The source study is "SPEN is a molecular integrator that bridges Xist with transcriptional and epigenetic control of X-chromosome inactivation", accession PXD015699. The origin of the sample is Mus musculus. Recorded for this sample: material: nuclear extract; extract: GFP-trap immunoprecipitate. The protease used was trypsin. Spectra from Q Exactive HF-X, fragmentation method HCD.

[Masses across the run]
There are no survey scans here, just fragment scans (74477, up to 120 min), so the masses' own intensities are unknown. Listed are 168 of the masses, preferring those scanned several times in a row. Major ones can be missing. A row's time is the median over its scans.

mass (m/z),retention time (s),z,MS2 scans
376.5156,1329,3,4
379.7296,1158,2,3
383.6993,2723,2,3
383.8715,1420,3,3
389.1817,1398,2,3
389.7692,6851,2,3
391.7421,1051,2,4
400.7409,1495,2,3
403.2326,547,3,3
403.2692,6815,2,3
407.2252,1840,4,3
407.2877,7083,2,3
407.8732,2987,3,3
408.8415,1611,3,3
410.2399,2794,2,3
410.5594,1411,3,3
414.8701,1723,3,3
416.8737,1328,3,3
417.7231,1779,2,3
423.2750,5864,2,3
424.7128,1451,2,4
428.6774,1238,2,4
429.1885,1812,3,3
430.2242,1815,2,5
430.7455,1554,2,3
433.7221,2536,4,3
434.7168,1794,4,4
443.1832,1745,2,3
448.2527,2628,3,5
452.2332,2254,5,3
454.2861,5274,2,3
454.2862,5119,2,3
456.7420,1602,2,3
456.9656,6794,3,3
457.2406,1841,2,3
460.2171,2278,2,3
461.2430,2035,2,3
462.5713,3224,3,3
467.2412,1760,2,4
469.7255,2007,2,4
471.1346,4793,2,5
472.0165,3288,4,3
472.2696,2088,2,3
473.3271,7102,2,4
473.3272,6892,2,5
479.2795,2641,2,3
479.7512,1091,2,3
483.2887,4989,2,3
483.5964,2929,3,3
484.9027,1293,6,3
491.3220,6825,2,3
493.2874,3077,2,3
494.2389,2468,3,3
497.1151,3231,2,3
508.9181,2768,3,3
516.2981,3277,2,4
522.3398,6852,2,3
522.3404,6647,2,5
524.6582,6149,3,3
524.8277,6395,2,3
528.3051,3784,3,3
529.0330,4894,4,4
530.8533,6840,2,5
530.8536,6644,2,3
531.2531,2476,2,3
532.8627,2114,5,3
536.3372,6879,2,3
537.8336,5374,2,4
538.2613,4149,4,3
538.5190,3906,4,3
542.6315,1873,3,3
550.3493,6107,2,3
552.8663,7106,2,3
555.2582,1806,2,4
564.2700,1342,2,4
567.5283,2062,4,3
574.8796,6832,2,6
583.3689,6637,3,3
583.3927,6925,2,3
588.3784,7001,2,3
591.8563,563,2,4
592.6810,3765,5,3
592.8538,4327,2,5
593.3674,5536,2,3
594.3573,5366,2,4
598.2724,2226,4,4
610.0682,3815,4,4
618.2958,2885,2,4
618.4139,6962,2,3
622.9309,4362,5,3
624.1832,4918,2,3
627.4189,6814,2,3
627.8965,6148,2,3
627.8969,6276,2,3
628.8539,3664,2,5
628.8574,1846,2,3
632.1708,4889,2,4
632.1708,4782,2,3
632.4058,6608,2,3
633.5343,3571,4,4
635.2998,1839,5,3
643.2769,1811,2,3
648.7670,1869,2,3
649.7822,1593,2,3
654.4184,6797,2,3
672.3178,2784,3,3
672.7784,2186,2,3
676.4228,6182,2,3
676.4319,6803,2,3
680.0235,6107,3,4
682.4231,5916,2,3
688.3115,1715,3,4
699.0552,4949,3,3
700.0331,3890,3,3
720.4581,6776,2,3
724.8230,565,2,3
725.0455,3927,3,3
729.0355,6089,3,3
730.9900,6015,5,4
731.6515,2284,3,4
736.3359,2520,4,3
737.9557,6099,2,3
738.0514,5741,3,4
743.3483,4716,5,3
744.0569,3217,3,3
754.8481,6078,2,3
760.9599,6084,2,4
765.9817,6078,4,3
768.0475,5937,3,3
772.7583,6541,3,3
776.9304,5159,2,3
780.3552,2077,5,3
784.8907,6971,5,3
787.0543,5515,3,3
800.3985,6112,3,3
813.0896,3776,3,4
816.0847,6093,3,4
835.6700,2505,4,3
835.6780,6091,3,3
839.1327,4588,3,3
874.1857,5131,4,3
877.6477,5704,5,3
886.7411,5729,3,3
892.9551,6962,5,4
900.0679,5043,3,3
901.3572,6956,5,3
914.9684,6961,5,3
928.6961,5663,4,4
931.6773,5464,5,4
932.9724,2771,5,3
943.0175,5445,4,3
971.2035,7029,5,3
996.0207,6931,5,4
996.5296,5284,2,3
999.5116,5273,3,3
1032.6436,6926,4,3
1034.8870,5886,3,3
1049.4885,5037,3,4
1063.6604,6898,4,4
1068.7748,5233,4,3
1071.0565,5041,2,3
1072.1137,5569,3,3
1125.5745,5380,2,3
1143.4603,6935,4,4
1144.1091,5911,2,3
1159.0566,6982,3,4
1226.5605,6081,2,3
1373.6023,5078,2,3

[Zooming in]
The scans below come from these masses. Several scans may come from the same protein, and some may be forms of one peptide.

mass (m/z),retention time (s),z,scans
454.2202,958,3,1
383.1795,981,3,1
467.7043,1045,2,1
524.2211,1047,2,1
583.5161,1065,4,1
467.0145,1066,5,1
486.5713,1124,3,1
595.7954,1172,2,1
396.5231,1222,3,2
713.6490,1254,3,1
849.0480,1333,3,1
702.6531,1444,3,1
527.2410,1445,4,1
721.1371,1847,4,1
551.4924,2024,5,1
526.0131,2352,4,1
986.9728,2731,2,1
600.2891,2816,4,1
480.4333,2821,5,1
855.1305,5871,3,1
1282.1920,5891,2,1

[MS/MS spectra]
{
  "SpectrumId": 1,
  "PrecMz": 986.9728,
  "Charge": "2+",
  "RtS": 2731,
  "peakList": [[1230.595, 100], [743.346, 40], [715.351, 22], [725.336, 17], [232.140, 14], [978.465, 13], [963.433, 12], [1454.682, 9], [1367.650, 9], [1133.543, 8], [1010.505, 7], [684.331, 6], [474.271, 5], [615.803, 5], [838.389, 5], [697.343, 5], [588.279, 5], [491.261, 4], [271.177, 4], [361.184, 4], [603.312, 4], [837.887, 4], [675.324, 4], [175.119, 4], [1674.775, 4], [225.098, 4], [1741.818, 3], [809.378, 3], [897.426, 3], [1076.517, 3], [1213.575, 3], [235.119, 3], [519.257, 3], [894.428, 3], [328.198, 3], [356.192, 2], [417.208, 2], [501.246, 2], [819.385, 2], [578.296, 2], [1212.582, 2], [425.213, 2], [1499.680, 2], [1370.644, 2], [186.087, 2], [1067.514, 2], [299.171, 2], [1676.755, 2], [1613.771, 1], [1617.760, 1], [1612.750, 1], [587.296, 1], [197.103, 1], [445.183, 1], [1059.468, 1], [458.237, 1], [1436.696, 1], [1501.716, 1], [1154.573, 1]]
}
Best candidate: GAGLGYSHPGLGSSEEIEGR, 99%
Peak labels:
  175.119 y1
  186.087 b3
  197.103 SH-CO internal
  225.098 SH internal
  232.140 y2
  235.119 HP internal
  271.177 a4
  299.171 b4
  328.198 a5
  356.192 b5
  361.184 y3
  445.183 GYSH internal
  474.271 y4
  491.261 a6
  501.246 b6-H2O
  519.257 b6
  588.279 b7-H2O
  603.312 y5
  615.803 y12^2
  675.324 y13-H2O^2
  684.331 y13^2
  715.351 a8
  725.336 b8-H2O
  743.346 b8
  809.378 y15^2
  819.385 y7
  837.887 y16^2
  838.389 y16^2+i
  894.428 y17^2
  897.426 b10
  963.433 y9
  978.465 precursor-NH3^2
  1010.505 b11
  1067.514 b12
  1076.517 y10
  1133.543 y11
  1154.573 b13
  1212.582 y12-H2O
  1213.575 y12-NH3
  1230.595 y12
  1367.650 y13
  1370.644 b15
  1436.696 y14-H2O
  1454.682 y14
  1499.680 b16
  1612.750 b17
  1617.760 y15
  1674.775 y16
  1741.818 b18

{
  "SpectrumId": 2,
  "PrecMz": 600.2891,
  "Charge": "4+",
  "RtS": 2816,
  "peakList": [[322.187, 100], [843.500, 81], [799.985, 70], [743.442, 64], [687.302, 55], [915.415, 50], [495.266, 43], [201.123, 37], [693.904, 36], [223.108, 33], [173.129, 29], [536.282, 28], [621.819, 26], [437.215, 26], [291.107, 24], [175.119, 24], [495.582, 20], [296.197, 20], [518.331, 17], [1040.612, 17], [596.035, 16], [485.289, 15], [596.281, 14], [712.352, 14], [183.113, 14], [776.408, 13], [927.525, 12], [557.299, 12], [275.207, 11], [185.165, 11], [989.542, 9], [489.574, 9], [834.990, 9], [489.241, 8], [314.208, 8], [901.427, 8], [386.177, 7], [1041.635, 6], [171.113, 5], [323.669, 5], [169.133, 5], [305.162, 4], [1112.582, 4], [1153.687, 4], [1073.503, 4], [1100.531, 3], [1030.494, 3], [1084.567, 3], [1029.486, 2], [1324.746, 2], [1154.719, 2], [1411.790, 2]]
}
Best candidate: NRDVSDLDFRDKDGTQVDFR, 90%
Peak labels:
  175.119 y1
  305.162 y2-NH3
  322.187 y2
  323.669 y5-H2O^2
  386.177 b3
  437.215 y3
  536.282 y4
  596.035 precursor-NH3^4
  596.281 precursor-NH3^4+i
  687.302 b6
  915.415 b8
Apparently also in the isolation window: LSLVSRSPSLLQSGVKK, charge 3, m/z 600.36; its peaks: b2 201.123, y2 275.207, b3 314.208, y5 518.331, b7 743.442, b9 927.525, b10 1040.612, b11 1153.687

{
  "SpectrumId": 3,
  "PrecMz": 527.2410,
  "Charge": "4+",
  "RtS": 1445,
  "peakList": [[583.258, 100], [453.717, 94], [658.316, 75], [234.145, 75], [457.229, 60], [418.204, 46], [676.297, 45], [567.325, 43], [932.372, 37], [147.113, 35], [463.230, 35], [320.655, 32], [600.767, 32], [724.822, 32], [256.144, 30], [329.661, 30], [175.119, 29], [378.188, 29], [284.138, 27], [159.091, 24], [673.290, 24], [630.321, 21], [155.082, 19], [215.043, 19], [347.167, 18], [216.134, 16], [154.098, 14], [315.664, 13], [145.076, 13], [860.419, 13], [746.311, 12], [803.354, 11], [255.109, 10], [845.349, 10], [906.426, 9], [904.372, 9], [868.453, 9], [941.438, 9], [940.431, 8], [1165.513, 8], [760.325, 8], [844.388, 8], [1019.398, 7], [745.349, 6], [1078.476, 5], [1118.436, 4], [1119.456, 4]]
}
Best candidate: DREKEPWSGDSRQDGESK, 90%
Peak labels:
  147.113 y1
  159.091 imm. W
  216.134 y2-H2O
  234.145 y2
  255.109 b2-NH3
  256.144 PW-CO internal
  284.138 PW internal
  320.655 b5-H2O^2
  329.661 b5^2
  378.188 b6^2
  453.717 y8^2
  583.258 y11^2
  600.767 b10^2
  630.321 a5
  658.316 b5
  676.297 y12^2
  724.822 y13^2
  844.388 y15-H2O^2
  906.426 y8
  1078.476 y10
  1165.513 y11

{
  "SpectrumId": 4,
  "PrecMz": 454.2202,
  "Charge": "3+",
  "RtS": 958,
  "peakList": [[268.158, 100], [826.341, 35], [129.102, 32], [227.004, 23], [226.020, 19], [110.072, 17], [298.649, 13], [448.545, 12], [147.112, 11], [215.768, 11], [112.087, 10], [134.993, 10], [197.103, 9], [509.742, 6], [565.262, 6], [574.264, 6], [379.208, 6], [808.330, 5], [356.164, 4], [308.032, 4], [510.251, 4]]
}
Best candidate: GREGSHSDFRGR, 90%
Peak labels:
  110.072 imm. H
  112.087 imm. R-NH3
  197.103 b2-NH3
  268.158 y4^2
  356.164 b7^2
  448.545 precursor-NH3^3
  509.742 y9^2
  565.262 b10^2
  574.264 y10^2
  808.330 b8-H2O
  826.341 b8

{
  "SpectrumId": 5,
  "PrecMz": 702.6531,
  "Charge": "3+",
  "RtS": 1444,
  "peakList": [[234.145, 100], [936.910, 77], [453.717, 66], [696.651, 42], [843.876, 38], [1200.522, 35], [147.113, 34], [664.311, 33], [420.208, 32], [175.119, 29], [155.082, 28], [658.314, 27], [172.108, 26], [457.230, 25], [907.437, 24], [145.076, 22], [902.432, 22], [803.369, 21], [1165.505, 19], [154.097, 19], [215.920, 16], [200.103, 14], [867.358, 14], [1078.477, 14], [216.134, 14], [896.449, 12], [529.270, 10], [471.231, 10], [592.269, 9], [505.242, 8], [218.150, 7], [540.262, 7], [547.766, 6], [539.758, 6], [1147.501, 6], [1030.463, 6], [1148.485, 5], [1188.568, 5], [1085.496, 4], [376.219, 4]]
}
The same neutral mass as scan 3, in a different charge state and at about the same time. Shared peaks include that scan's b5, y1, y2, y8^2, y10 and y11.
Best candidate: DREKEPWSGDSRQDGESK, 99%
Peak labels:
  147.113 y1
  216.134 y2-H2O
  234.145 y2
  420.208 y4
  453.717 y8^2
  471.231 b7^2
  529.270 b4
  658.314 b5
  664.311 y17^3
  696.651 precursor-H2O^3
  843.876 b14^2
  936.910 b16^2
  1078.477 y10
  1085.496 b9
  1147.501 y11-H2O
  1148.485 y11-NH3
  1165.505 y11
  1200.522 b10

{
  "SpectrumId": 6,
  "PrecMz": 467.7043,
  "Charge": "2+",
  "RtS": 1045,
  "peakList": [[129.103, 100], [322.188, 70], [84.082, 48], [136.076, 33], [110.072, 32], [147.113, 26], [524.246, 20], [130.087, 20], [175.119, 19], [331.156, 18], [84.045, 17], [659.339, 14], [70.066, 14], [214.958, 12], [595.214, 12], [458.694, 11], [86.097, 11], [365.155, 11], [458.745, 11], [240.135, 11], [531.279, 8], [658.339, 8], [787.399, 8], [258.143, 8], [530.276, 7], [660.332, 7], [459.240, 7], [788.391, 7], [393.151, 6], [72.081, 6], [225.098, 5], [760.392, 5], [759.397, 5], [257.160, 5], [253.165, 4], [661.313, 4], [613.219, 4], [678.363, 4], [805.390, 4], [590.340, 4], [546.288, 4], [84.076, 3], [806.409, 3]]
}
Best candidate: EGSHSDFR, 95%
Peak labels:
  84.045 imm. E-H2O
  110.072 imm. H
  175.119 y1
  322.188 y2
  331.156 y5^2
  393.151 b4-H2O
  458.694 precursor-H2O^2
  524.246 y4
  595.214 b6-H2O
  613.219 b6
  661.313 y5

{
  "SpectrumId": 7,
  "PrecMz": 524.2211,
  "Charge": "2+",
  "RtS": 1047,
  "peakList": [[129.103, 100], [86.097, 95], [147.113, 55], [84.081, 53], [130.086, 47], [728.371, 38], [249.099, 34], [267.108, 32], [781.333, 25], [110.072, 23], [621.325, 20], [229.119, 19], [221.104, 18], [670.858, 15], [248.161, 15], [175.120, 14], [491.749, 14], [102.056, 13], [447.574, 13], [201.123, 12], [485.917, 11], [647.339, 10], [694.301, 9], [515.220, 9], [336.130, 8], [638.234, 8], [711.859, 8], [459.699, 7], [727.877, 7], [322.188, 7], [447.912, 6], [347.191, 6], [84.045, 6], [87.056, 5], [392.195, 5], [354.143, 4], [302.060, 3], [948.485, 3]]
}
Best candidate: EHSGMNMNK, 99%
Peak labels:
  84.045 imm. E-H2O
  84.081 imm. K-NH3
  87.056 imm. N
  102.056 a1
  110.072 imm. H
  129.103 y1-H2O
  130.086 y1-NH3
  147.113 y1
  249.099 b2-H2O
  267.108 b2
  336.130 b3-H2O
  354.143 b3
  392.195 y3
  459.699 y8^2
  515.220 precursor-H2O^2
  638.234 b6-H2O
  694.301 y6
  781.333 y7

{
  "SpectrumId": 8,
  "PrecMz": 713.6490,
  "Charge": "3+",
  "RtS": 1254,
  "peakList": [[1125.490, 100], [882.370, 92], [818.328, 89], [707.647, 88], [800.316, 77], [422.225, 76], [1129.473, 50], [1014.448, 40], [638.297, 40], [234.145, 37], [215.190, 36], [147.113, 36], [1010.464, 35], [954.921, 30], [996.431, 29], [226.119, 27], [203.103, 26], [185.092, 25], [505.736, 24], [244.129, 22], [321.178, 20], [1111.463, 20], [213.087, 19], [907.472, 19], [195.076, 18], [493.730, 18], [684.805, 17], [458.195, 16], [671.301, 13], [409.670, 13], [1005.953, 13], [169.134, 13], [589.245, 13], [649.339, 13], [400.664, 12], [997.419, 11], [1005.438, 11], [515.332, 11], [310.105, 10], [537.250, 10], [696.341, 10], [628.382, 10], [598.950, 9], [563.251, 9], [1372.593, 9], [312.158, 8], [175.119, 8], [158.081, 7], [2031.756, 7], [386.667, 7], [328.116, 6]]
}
Best candidate: ETDSDRNPVDKEDTDTSSK, 99%
Peak labels:
  147.113 y1
  203.103 a2
  213.087 b2-H2O
  234.145 y2
  244.129 DK internal
  312.158 PVD internal
  321.178 y3
  328.116 b3-H2O
  400.664 b7-H2O^2
  409.670 b7^2
  422.225 y4
  458.195 b8^2
  505.736 y9^2
  537.250 y5
  563.251 y10^2
  638.297 y6
  684.805 b12-H2O^2
  707.647 precursor-H2O^3
  800.316 b7-H2O
  818.328 b7
  882.370 y8
  954.921 y17^2
  996.431 b9-H2O
  997.419 b9-NH3
  1010.464 y9
  1014.448 b9
  1111.463 b10-H2O
  1125.490 y10
  1129.473 b10

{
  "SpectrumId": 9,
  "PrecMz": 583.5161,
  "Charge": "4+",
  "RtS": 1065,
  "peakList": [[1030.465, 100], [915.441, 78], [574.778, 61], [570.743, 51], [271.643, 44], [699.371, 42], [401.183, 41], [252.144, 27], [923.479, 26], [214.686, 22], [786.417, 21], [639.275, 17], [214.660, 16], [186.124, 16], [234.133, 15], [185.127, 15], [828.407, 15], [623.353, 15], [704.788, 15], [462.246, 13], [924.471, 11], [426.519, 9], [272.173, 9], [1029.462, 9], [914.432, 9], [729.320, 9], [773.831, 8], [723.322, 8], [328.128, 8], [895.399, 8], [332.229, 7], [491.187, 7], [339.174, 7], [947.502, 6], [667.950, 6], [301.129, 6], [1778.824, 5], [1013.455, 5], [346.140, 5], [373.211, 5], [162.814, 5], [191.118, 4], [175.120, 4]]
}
Best candidate: RRNDSGDHSDHMHYYQGKK, 90%
Peak labels:
  271.643 b4^2
  332.229 y3
  401.183 b7^2
  426.519 b11^3
  462.246 y7^2
  570.743 b10^2
  623.353 y5
  639.275 b11^2
  704.788 b12^2
  786.417 y6
  895.399 y15^2
  923.479 y7

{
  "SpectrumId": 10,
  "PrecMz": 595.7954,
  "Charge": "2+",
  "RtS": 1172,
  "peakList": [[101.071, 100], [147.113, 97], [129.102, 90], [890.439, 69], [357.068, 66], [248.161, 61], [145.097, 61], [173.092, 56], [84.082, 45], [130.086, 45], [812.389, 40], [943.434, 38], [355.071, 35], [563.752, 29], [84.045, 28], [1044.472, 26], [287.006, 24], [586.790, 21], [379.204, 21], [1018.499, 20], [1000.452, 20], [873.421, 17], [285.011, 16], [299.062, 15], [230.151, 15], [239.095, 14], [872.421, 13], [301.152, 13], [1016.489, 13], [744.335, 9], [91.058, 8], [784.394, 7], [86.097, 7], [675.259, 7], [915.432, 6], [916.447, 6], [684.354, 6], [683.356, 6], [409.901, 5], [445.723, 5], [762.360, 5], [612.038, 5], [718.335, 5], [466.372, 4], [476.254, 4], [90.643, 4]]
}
Best candidate: TAQPREEMTK, 99%
Peak labels:
  84.045 imm. E-H2O
  84.082 imm. K-NH3
  101.071 imm. Q
  129.102 y1-H2O
  130.086 y1-NH3
  145.097 a2
  147.113 y1
  173.092 b2
  230.151 y2-H2O
  248.161 y2
  301.152 b3
  379.204 y3
  445.723 y7^2
  586.790 precursor-H2O^2
  683.356 b6
  744.335 PREEMT internal
  784.394 a7
  812.389 b7
  872.421 y7-H2O
  873.421 y7-NH3
  890.439 y7
  915.432 a8
  943.434 b8
  1016.489 a9
  1018.499 y8
  1044.472 b9

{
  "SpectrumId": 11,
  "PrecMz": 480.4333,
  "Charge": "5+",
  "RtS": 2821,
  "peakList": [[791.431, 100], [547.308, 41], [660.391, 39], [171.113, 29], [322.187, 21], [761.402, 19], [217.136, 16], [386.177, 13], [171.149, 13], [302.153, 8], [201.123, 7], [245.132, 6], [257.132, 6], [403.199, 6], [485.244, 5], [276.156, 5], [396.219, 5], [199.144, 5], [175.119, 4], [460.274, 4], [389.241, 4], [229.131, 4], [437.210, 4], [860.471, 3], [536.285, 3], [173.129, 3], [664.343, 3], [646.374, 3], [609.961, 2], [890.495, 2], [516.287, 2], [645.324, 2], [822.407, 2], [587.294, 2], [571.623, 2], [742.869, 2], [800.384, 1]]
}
Same neutral mass as scan 2, in a different charge state and at about the same time. Shared peaks include scan 2's b3, y1, y2, y3 and y4.
Best candidate: NRDVSDLDFRDKDGTQVDFR, 90%
Peak labels:
  175.119 y1
  322.187 y2
  386.177 b3
  403.199 y7-NH3^2
  437.210 y3
  485.244 b4
  536.285 y4
  664.343 y5
  800.384 b7
  822.407 y7

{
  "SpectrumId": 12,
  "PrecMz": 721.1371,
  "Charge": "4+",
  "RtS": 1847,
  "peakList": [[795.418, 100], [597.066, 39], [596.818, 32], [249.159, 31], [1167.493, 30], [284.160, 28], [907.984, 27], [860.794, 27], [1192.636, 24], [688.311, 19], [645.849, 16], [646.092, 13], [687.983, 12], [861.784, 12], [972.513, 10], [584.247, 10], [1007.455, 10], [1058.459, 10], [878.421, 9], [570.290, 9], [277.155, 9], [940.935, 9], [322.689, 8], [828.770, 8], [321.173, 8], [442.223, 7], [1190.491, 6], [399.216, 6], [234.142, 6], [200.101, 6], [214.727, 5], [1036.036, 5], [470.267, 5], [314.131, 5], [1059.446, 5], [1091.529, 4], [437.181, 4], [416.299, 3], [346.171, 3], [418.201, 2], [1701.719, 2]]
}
Best candidate: TSIPVPSEKQPNQPRPADKEHELRK, 90%
Peak labels:
  284.160 b3-H2O
  399.216 b4
  416.299 y3
  470.267 b9^2
  570.290 PSEKQ internal
  645.849 y22^4
  795.418 y20^3
  860.794 y22^3
  907.984 y15^2
  1036.036 b19^2
  1192.636 y20^2

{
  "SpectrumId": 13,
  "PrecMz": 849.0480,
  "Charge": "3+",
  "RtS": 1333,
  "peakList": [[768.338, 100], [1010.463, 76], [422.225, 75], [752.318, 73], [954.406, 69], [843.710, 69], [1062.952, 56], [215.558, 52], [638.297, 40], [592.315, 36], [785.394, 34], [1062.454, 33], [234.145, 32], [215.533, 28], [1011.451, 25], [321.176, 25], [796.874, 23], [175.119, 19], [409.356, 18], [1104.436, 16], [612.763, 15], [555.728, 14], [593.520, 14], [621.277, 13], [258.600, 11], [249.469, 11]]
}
Compared with scan 8, this peptide measures about 406.20 Da heavier. The peaks in common include that scan's y2, y3, y4, y6 and y9. Shifted by that mass, divided by the ion's charge: scan 8's b7^2 to 612.763 (b10^2 here).
Best candidate: YSRETDSDRNPVDKEDTDTSSK, 90%
Peak labels:
  234.145 y2
  321.176 y3
  422.225 y4
  612.763 b10^2
  621.277 y6-NH3
  638.297 y6
  752.318 b6
  768.338 b13^2
  1010.463 y9
  1062.454 b18^2
  1062.952 b18^2+i

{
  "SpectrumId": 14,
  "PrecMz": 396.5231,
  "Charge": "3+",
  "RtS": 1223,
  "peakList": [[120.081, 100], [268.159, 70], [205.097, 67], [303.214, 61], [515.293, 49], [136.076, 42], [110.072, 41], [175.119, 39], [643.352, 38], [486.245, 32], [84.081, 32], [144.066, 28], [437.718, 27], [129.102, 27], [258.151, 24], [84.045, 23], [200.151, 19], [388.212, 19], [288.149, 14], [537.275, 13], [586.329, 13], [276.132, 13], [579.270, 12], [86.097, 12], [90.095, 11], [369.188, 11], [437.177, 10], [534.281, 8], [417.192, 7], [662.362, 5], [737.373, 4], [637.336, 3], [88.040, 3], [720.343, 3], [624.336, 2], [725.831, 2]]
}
Best candidate: DTPHSDFRGR, 90%
Peak labels:
  88.040 a1
  110.072 imm. H
  120.081 imm. F
  175.119 y1
  268.159 y4^2
  369.188 y6^2
  437.177 PHSD internal
  437.718 y7^2
  486.245 y8^2
  720.343 y6-NH3
  737.373 y6

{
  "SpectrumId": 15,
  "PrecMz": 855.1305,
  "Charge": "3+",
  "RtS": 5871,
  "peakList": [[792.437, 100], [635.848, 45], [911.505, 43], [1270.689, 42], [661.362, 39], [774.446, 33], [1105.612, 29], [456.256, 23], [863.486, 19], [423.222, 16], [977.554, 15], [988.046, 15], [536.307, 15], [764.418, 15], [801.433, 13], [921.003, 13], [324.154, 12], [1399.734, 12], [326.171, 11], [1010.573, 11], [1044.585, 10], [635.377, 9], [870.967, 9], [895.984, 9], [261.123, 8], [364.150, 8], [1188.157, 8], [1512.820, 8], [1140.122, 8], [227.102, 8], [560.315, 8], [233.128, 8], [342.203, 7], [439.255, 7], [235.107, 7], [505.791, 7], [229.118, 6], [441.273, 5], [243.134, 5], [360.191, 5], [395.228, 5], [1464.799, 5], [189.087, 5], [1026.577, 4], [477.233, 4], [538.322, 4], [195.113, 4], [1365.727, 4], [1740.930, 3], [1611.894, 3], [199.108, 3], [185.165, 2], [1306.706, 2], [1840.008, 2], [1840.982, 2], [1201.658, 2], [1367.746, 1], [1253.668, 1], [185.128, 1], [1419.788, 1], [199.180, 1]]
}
Best candidate: STPPEVIVEVLEPYVHLTTANVR, 99%
Peak labels:
  189.087 b2
  195.113 PP internal
  199.108 TP internal
  227.102 PE internal
  229.118 EV internal
  233.128 PY-CO internal
  243.134 LE internal
  261.123 PY internal
  324.154 PPE internal
  326.171 PEV internal
  342.203 EVI internal
  360.191 PYV internal
  423.222 PPEV internal
  439.255 PEVI internal
  441.273 EVIV internal
  456.256 y8^2
  505.791 y9^2
  536.307 PPEVI internal
  538.322 PEVIV internal
  560.315 y5
  635.377 PPEVIV internal
  635.848 y11^2
  661.362 y6
  774.446 y7
  792.437 y21^3
  870.967 y15^2
  911.505 y8
  1010.573 y9
  1026.577 y18^2
  1188.157 y21^2
  1253.668 y11-NH3
  1270.689 y11
  1399.734 y12
  1512.820 y13
  1611.894 y14
  1740.930 y15
  1840.008 y16

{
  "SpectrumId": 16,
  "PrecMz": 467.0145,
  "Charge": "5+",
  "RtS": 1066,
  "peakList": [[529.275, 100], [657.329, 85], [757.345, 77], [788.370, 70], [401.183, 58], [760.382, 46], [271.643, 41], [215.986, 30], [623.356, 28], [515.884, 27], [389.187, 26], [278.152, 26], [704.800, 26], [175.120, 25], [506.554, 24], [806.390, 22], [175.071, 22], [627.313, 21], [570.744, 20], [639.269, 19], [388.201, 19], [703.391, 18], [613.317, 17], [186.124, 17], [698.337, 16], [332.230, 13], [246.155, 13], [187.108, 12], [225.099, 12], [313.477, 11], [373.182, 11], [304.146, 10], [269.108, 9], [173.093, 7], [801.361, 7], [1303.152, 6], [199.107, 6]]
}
The same neutral mass as scan 9, in a different charge state and at about the same time. Shared peaks include that scan's b4^2, b7^2, b10^2, b11^2, b12^2, y3 and y5.
Best candidate: RRNDSGDHSDHMHYYQGKK, 99%
Peak labels:
  271.643 b4^2
  313.477 b8^3
  332.230 y3
  401.183 b7^2
  515.884 b13^3
  570.744 b10^2
  623.356 y5
  639.269 b11^2
  704.800 b12^2
  757.345 y12-NH3^2
  801.361 b7

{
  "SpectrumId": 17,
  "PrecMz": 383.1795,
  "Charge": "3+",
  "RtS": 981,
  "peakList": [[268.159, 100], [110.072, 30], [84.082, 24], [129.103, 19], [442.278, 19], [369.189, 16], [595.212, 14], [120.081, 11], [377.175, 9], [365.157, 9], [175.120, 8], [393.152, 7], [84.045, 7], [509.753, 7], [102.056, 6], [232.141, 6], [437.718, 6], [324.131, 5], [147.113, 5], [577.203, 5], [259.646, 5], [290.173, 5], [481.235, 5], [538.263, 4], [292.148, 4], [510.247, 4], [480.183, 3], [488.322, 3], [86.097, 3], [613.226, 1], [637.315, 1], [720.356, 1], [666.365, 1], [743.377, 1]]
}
Compared with scan 6, the neutral mass is about 213.12 Da heavier. The peaks in common include scan 6's b6 and y1. Shifted by that mass, divided by the ion's charge: scan 6's y5^2 to 437.718 (y7^2 here).
Best candidate: EGSHSDFRGR, 99%
Peak labels:
  84.045 imm. E-H2O
  102.056 a1
  110.072 imm. H
  120.081 imm. F
  175.120 y1
  232.141 y2
  259.646 y4-NH3^2
  268.159 y4^2
  292.148 y7^3
  369.189 y6^2
  377.175 precursor-H2O^3
  393.152 b4-H2O
  437.718 y7^2
  480.183 b5-H2O
  481.235 y8^2
  595.212 b6-H2O
  613.226 b6

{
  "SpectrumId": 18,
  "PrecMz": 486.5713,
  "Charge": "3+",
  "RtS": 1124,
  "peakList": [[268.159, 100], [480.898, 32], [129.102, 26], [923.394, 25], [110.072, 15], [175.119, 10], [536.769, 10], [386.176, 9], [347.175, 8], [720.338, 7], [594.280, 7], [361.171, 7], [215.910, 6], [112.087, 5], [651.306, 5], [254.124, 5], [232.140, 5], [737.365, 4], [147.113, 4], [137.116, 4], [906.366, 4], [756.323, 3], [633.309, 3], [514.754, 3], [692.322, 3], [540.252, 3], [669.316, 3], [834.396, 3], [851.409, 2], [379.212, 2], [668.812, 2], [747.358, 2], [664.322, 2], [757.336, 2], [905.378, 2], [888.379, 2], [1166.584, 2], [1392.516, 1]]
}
Compared with scan 14, the neutral mass is about 270.14 Da heavier. Shared peaks include that scan's y1, y4^2 and y6.
Best candidate: NRDTPHSDFRGR, 99%
Peak labels:
  110.072 imm. H
  112.087 imm. R-NH3
  175.119 y1
  232.140 y2
  254.124 b2-NH3
  268.159 y4^2
  361.171 b6^2
  386.176 b3
  480.898 precursor-NH3^3
  536.769 y9^2
  594.280 y10^2
  633.309 y5-NH3
  720.338 y6-NH3
  737.365 y6
  905.378 b8-H2O
  906.366 b8-NH3
  923.394 b8

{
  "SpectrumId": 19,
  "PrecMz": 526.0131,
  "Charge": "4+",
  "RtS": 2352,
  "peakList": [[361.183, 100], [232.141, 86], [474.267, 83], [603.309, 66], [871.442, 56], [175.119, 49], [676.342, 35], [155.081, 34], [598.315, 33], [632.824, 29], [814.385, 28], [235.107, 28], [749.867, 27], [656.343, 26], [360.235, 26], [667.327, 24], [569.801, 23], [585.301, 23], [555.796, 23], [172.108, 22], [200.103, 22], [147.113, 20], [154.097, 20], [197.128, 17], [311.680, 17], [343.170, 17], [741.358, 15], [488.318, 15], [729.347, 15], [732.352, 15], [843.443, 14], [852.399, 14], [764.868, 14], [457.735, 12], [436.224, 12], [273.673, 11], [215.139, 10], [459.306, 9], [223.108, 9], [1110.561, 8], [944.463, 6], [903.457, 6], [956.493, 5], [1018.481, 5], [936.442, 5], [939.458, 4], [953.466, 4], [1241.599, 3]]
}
Against scan 1, the neutral mass is about 128.09 Da heavier. Recurring here: that scan's y1, y2, y3, y4 and y5. Moved by the same mass: scan 1's b8 to 871.442 (b9 here).
Best candidate: KGAGLGYSHPGLGSSEEIEGR, 90%
Peak labels:
  155.081 PG internal
  175.119 y1
  232.141 y2
  343.170 y3-H2O
  361.183 y3
  436.224 b9^2
  474.267 y4
  569.801 b12^2
  585.301 y5-H2O
  598.315 b13^2
  603.309 y5
  632.824 b14-H2O^2
  676.342 b15-H2O^2
  732.352 y6
  741.358 b16-NH3^2
  749.867 b16^2
  814.385 b17^2
  843.443 a9
  871.442 b9

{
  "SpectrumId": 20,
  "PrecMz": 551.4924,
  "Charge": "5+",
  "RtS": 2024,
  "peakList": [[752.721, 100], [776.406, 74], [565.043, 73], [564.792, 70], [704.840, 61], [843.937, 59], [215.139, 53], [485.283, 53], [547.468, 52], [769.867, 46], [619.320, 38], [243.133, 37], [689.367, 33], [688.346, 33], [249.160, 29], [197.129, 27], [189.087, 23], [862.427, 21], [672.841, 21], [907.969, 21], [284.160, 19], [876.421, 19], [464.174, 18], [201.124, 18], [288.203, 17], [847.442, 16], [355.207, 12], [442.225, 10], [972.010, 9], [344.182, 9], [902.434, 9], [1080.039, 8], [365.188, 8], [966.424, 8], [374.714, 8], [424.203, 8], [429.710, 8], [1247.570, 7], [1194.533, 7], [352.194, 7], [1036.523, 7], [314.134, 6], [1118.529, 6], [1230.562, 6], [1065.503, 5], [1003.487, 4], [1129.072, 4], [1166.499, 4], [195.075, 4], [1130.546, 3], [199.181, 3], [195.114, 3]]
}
Against scan 12, this peptide measures about 128.09 Da lighter. Moved by the same mass, divided by the ion's charge: scan 12's b19^2 to 972.010 (b18^2 here), y3 to 288.203 (y2 here), y15^2 to 843.937 (y14^2 here), y20^3 to 752.721 (y19^3 here).
Best candidate: TSIPVPSEKQPNQPRPADKEHELR, 90%
Peak labels:
  189.087 b2
  284.160 b3-H2O
  288.203 y2
  314.134 PSE internal
  752.721 y19^3
  843.937 y14^2
  907.969 y15^2
  972.010 b18^2
  1036.523 y17^2
  1080.039 y18^2

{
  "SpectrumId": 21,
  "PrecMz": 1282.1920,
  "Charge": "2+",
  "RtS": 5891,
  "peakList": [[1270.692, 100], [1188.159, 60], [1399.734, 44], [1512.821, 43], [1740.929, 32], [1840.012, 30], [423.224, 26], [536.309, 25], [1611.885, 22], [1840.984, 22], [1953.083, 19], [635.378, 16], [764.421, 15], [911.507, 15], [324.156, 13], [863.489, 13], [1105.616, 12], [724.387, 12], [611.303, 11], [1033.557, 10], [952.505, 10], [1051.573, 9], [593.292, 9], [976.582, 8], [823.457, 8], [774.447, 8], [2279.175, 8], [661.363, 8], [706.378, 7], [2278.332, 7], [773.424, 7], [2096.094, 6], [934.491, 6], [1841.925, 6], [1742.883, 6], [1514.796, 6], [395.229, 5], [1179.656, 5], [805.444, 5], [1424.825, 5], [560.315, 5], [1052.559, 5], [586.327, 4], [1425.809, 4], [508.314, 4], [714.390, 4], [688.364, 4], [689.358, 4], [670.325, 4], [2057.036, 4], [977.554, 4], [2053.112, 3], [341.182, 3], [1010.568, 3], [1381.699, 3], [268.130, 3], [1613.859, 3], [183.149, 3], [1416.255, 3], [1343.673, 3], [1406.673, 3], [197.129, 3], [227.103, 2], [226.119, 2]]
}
The same neutral mass as scan 15, in a different charge state and at about the same time. Shared peaks include that scan's y9, y11, y12, y13, y14, y15, y16 and y21^2.
Best candidate: STPPEVIVEVLEPYVHLTTANVR, 99%
Peak labels:
  227.103 PE internal
  268.130 b3-H2O
  324.156 PPE internal
  423.224 PPEV internal
  536.309 PPEVI internal
  560.315 y5
  593.292 b6-H2O
  611.303 b6
  635.378 PPEVIV internal
  661.363 y6
  706.378 b7-H2O
  724.387 b7
  774.447 y7
  805.444 b8-H2O
  823.457 b8
  911.507 y8
  934.491 b9-H2O
  952.505 b9
  1010.568 y9
  1033.557 b10-H2O
  1051.573 b10
  1188.159 y21^2
  1270.692 y11
  1399.734 y12
  1512.821 y13
  1611.885 y14
  1740.929 y15
  1840.012 y16
  1953.083 y17

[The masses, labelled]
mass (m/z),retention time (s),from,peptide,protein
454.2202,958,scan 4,GREGSHSDFRGR,Rbm6
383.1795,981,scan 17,EGSHSDFRGR,Rbm6
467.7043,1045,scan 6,EGSHSDFR,Rbm6
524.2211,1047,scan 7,EHSGMNMNK,Rbm6
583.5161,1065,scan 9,RRNDSGDHSDHMHYYQGKK,Rbm6
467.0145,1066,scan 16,RRNDSGDHSDHMHYYQGKK,Rbm6
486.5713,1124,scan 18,NRDTPHSDFRGR,Rbm6
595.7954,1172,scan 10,TAQPREEMTK,Rbm6
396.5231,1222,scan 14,DTPHSDFRGR,Rbm6
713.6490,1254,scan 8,ETDSDRNPVDKEDTDTSSK,Rbm6
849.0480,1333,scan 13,YSRETDSDRNPVDKEDTDTSSK,Rbm6
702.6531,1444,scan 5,DREKEPWSGDSRQDGESK,Rbm6
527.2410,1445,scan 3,DREKEPWSGDSRQDGESK,Rbm6
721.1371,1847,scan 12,TSIPVPSEKQPNQPRPADKEHELRK,Rbm6
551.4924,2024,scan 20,TSIPVPSEKQPNQPRPADKEHELR,Rbm6
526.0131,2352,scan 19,KGAGLGYSHPGLGSSEEIEGR,Rbm6
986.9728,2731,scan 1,GAGLGYSHPGLGSSEEIEGR,Rbm6
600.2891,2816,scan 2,NRDVSDLDFRDKDGTQVDFR,Rbm6
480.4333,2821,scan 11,NRDVSDLDFRDKDGTQVDFR,Rbm6
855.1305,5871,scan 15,STPPEVIVEVLEPYVHLTTANVR,Rbm6
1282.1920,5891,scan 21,STPPEVIVEVLEPYVHLTTANVR,Rbm6

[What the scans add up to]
- Scans 1, 2, 3, 4, 5, 6, 7, 8, 9, 10, 11, 12, 13, 14, 15, 16, 17, 18, 19, 20 and 21: 17 peptides of RNA binding motif protein 6 (Rbm6, S4R1W5). These scans cover residues 187-198, 217-236, 249-260, 304-312, 579-603, 636-653, 663-685, 739-757, 927-936, 1028-1049 and 1061-1081 of its 1118 residues.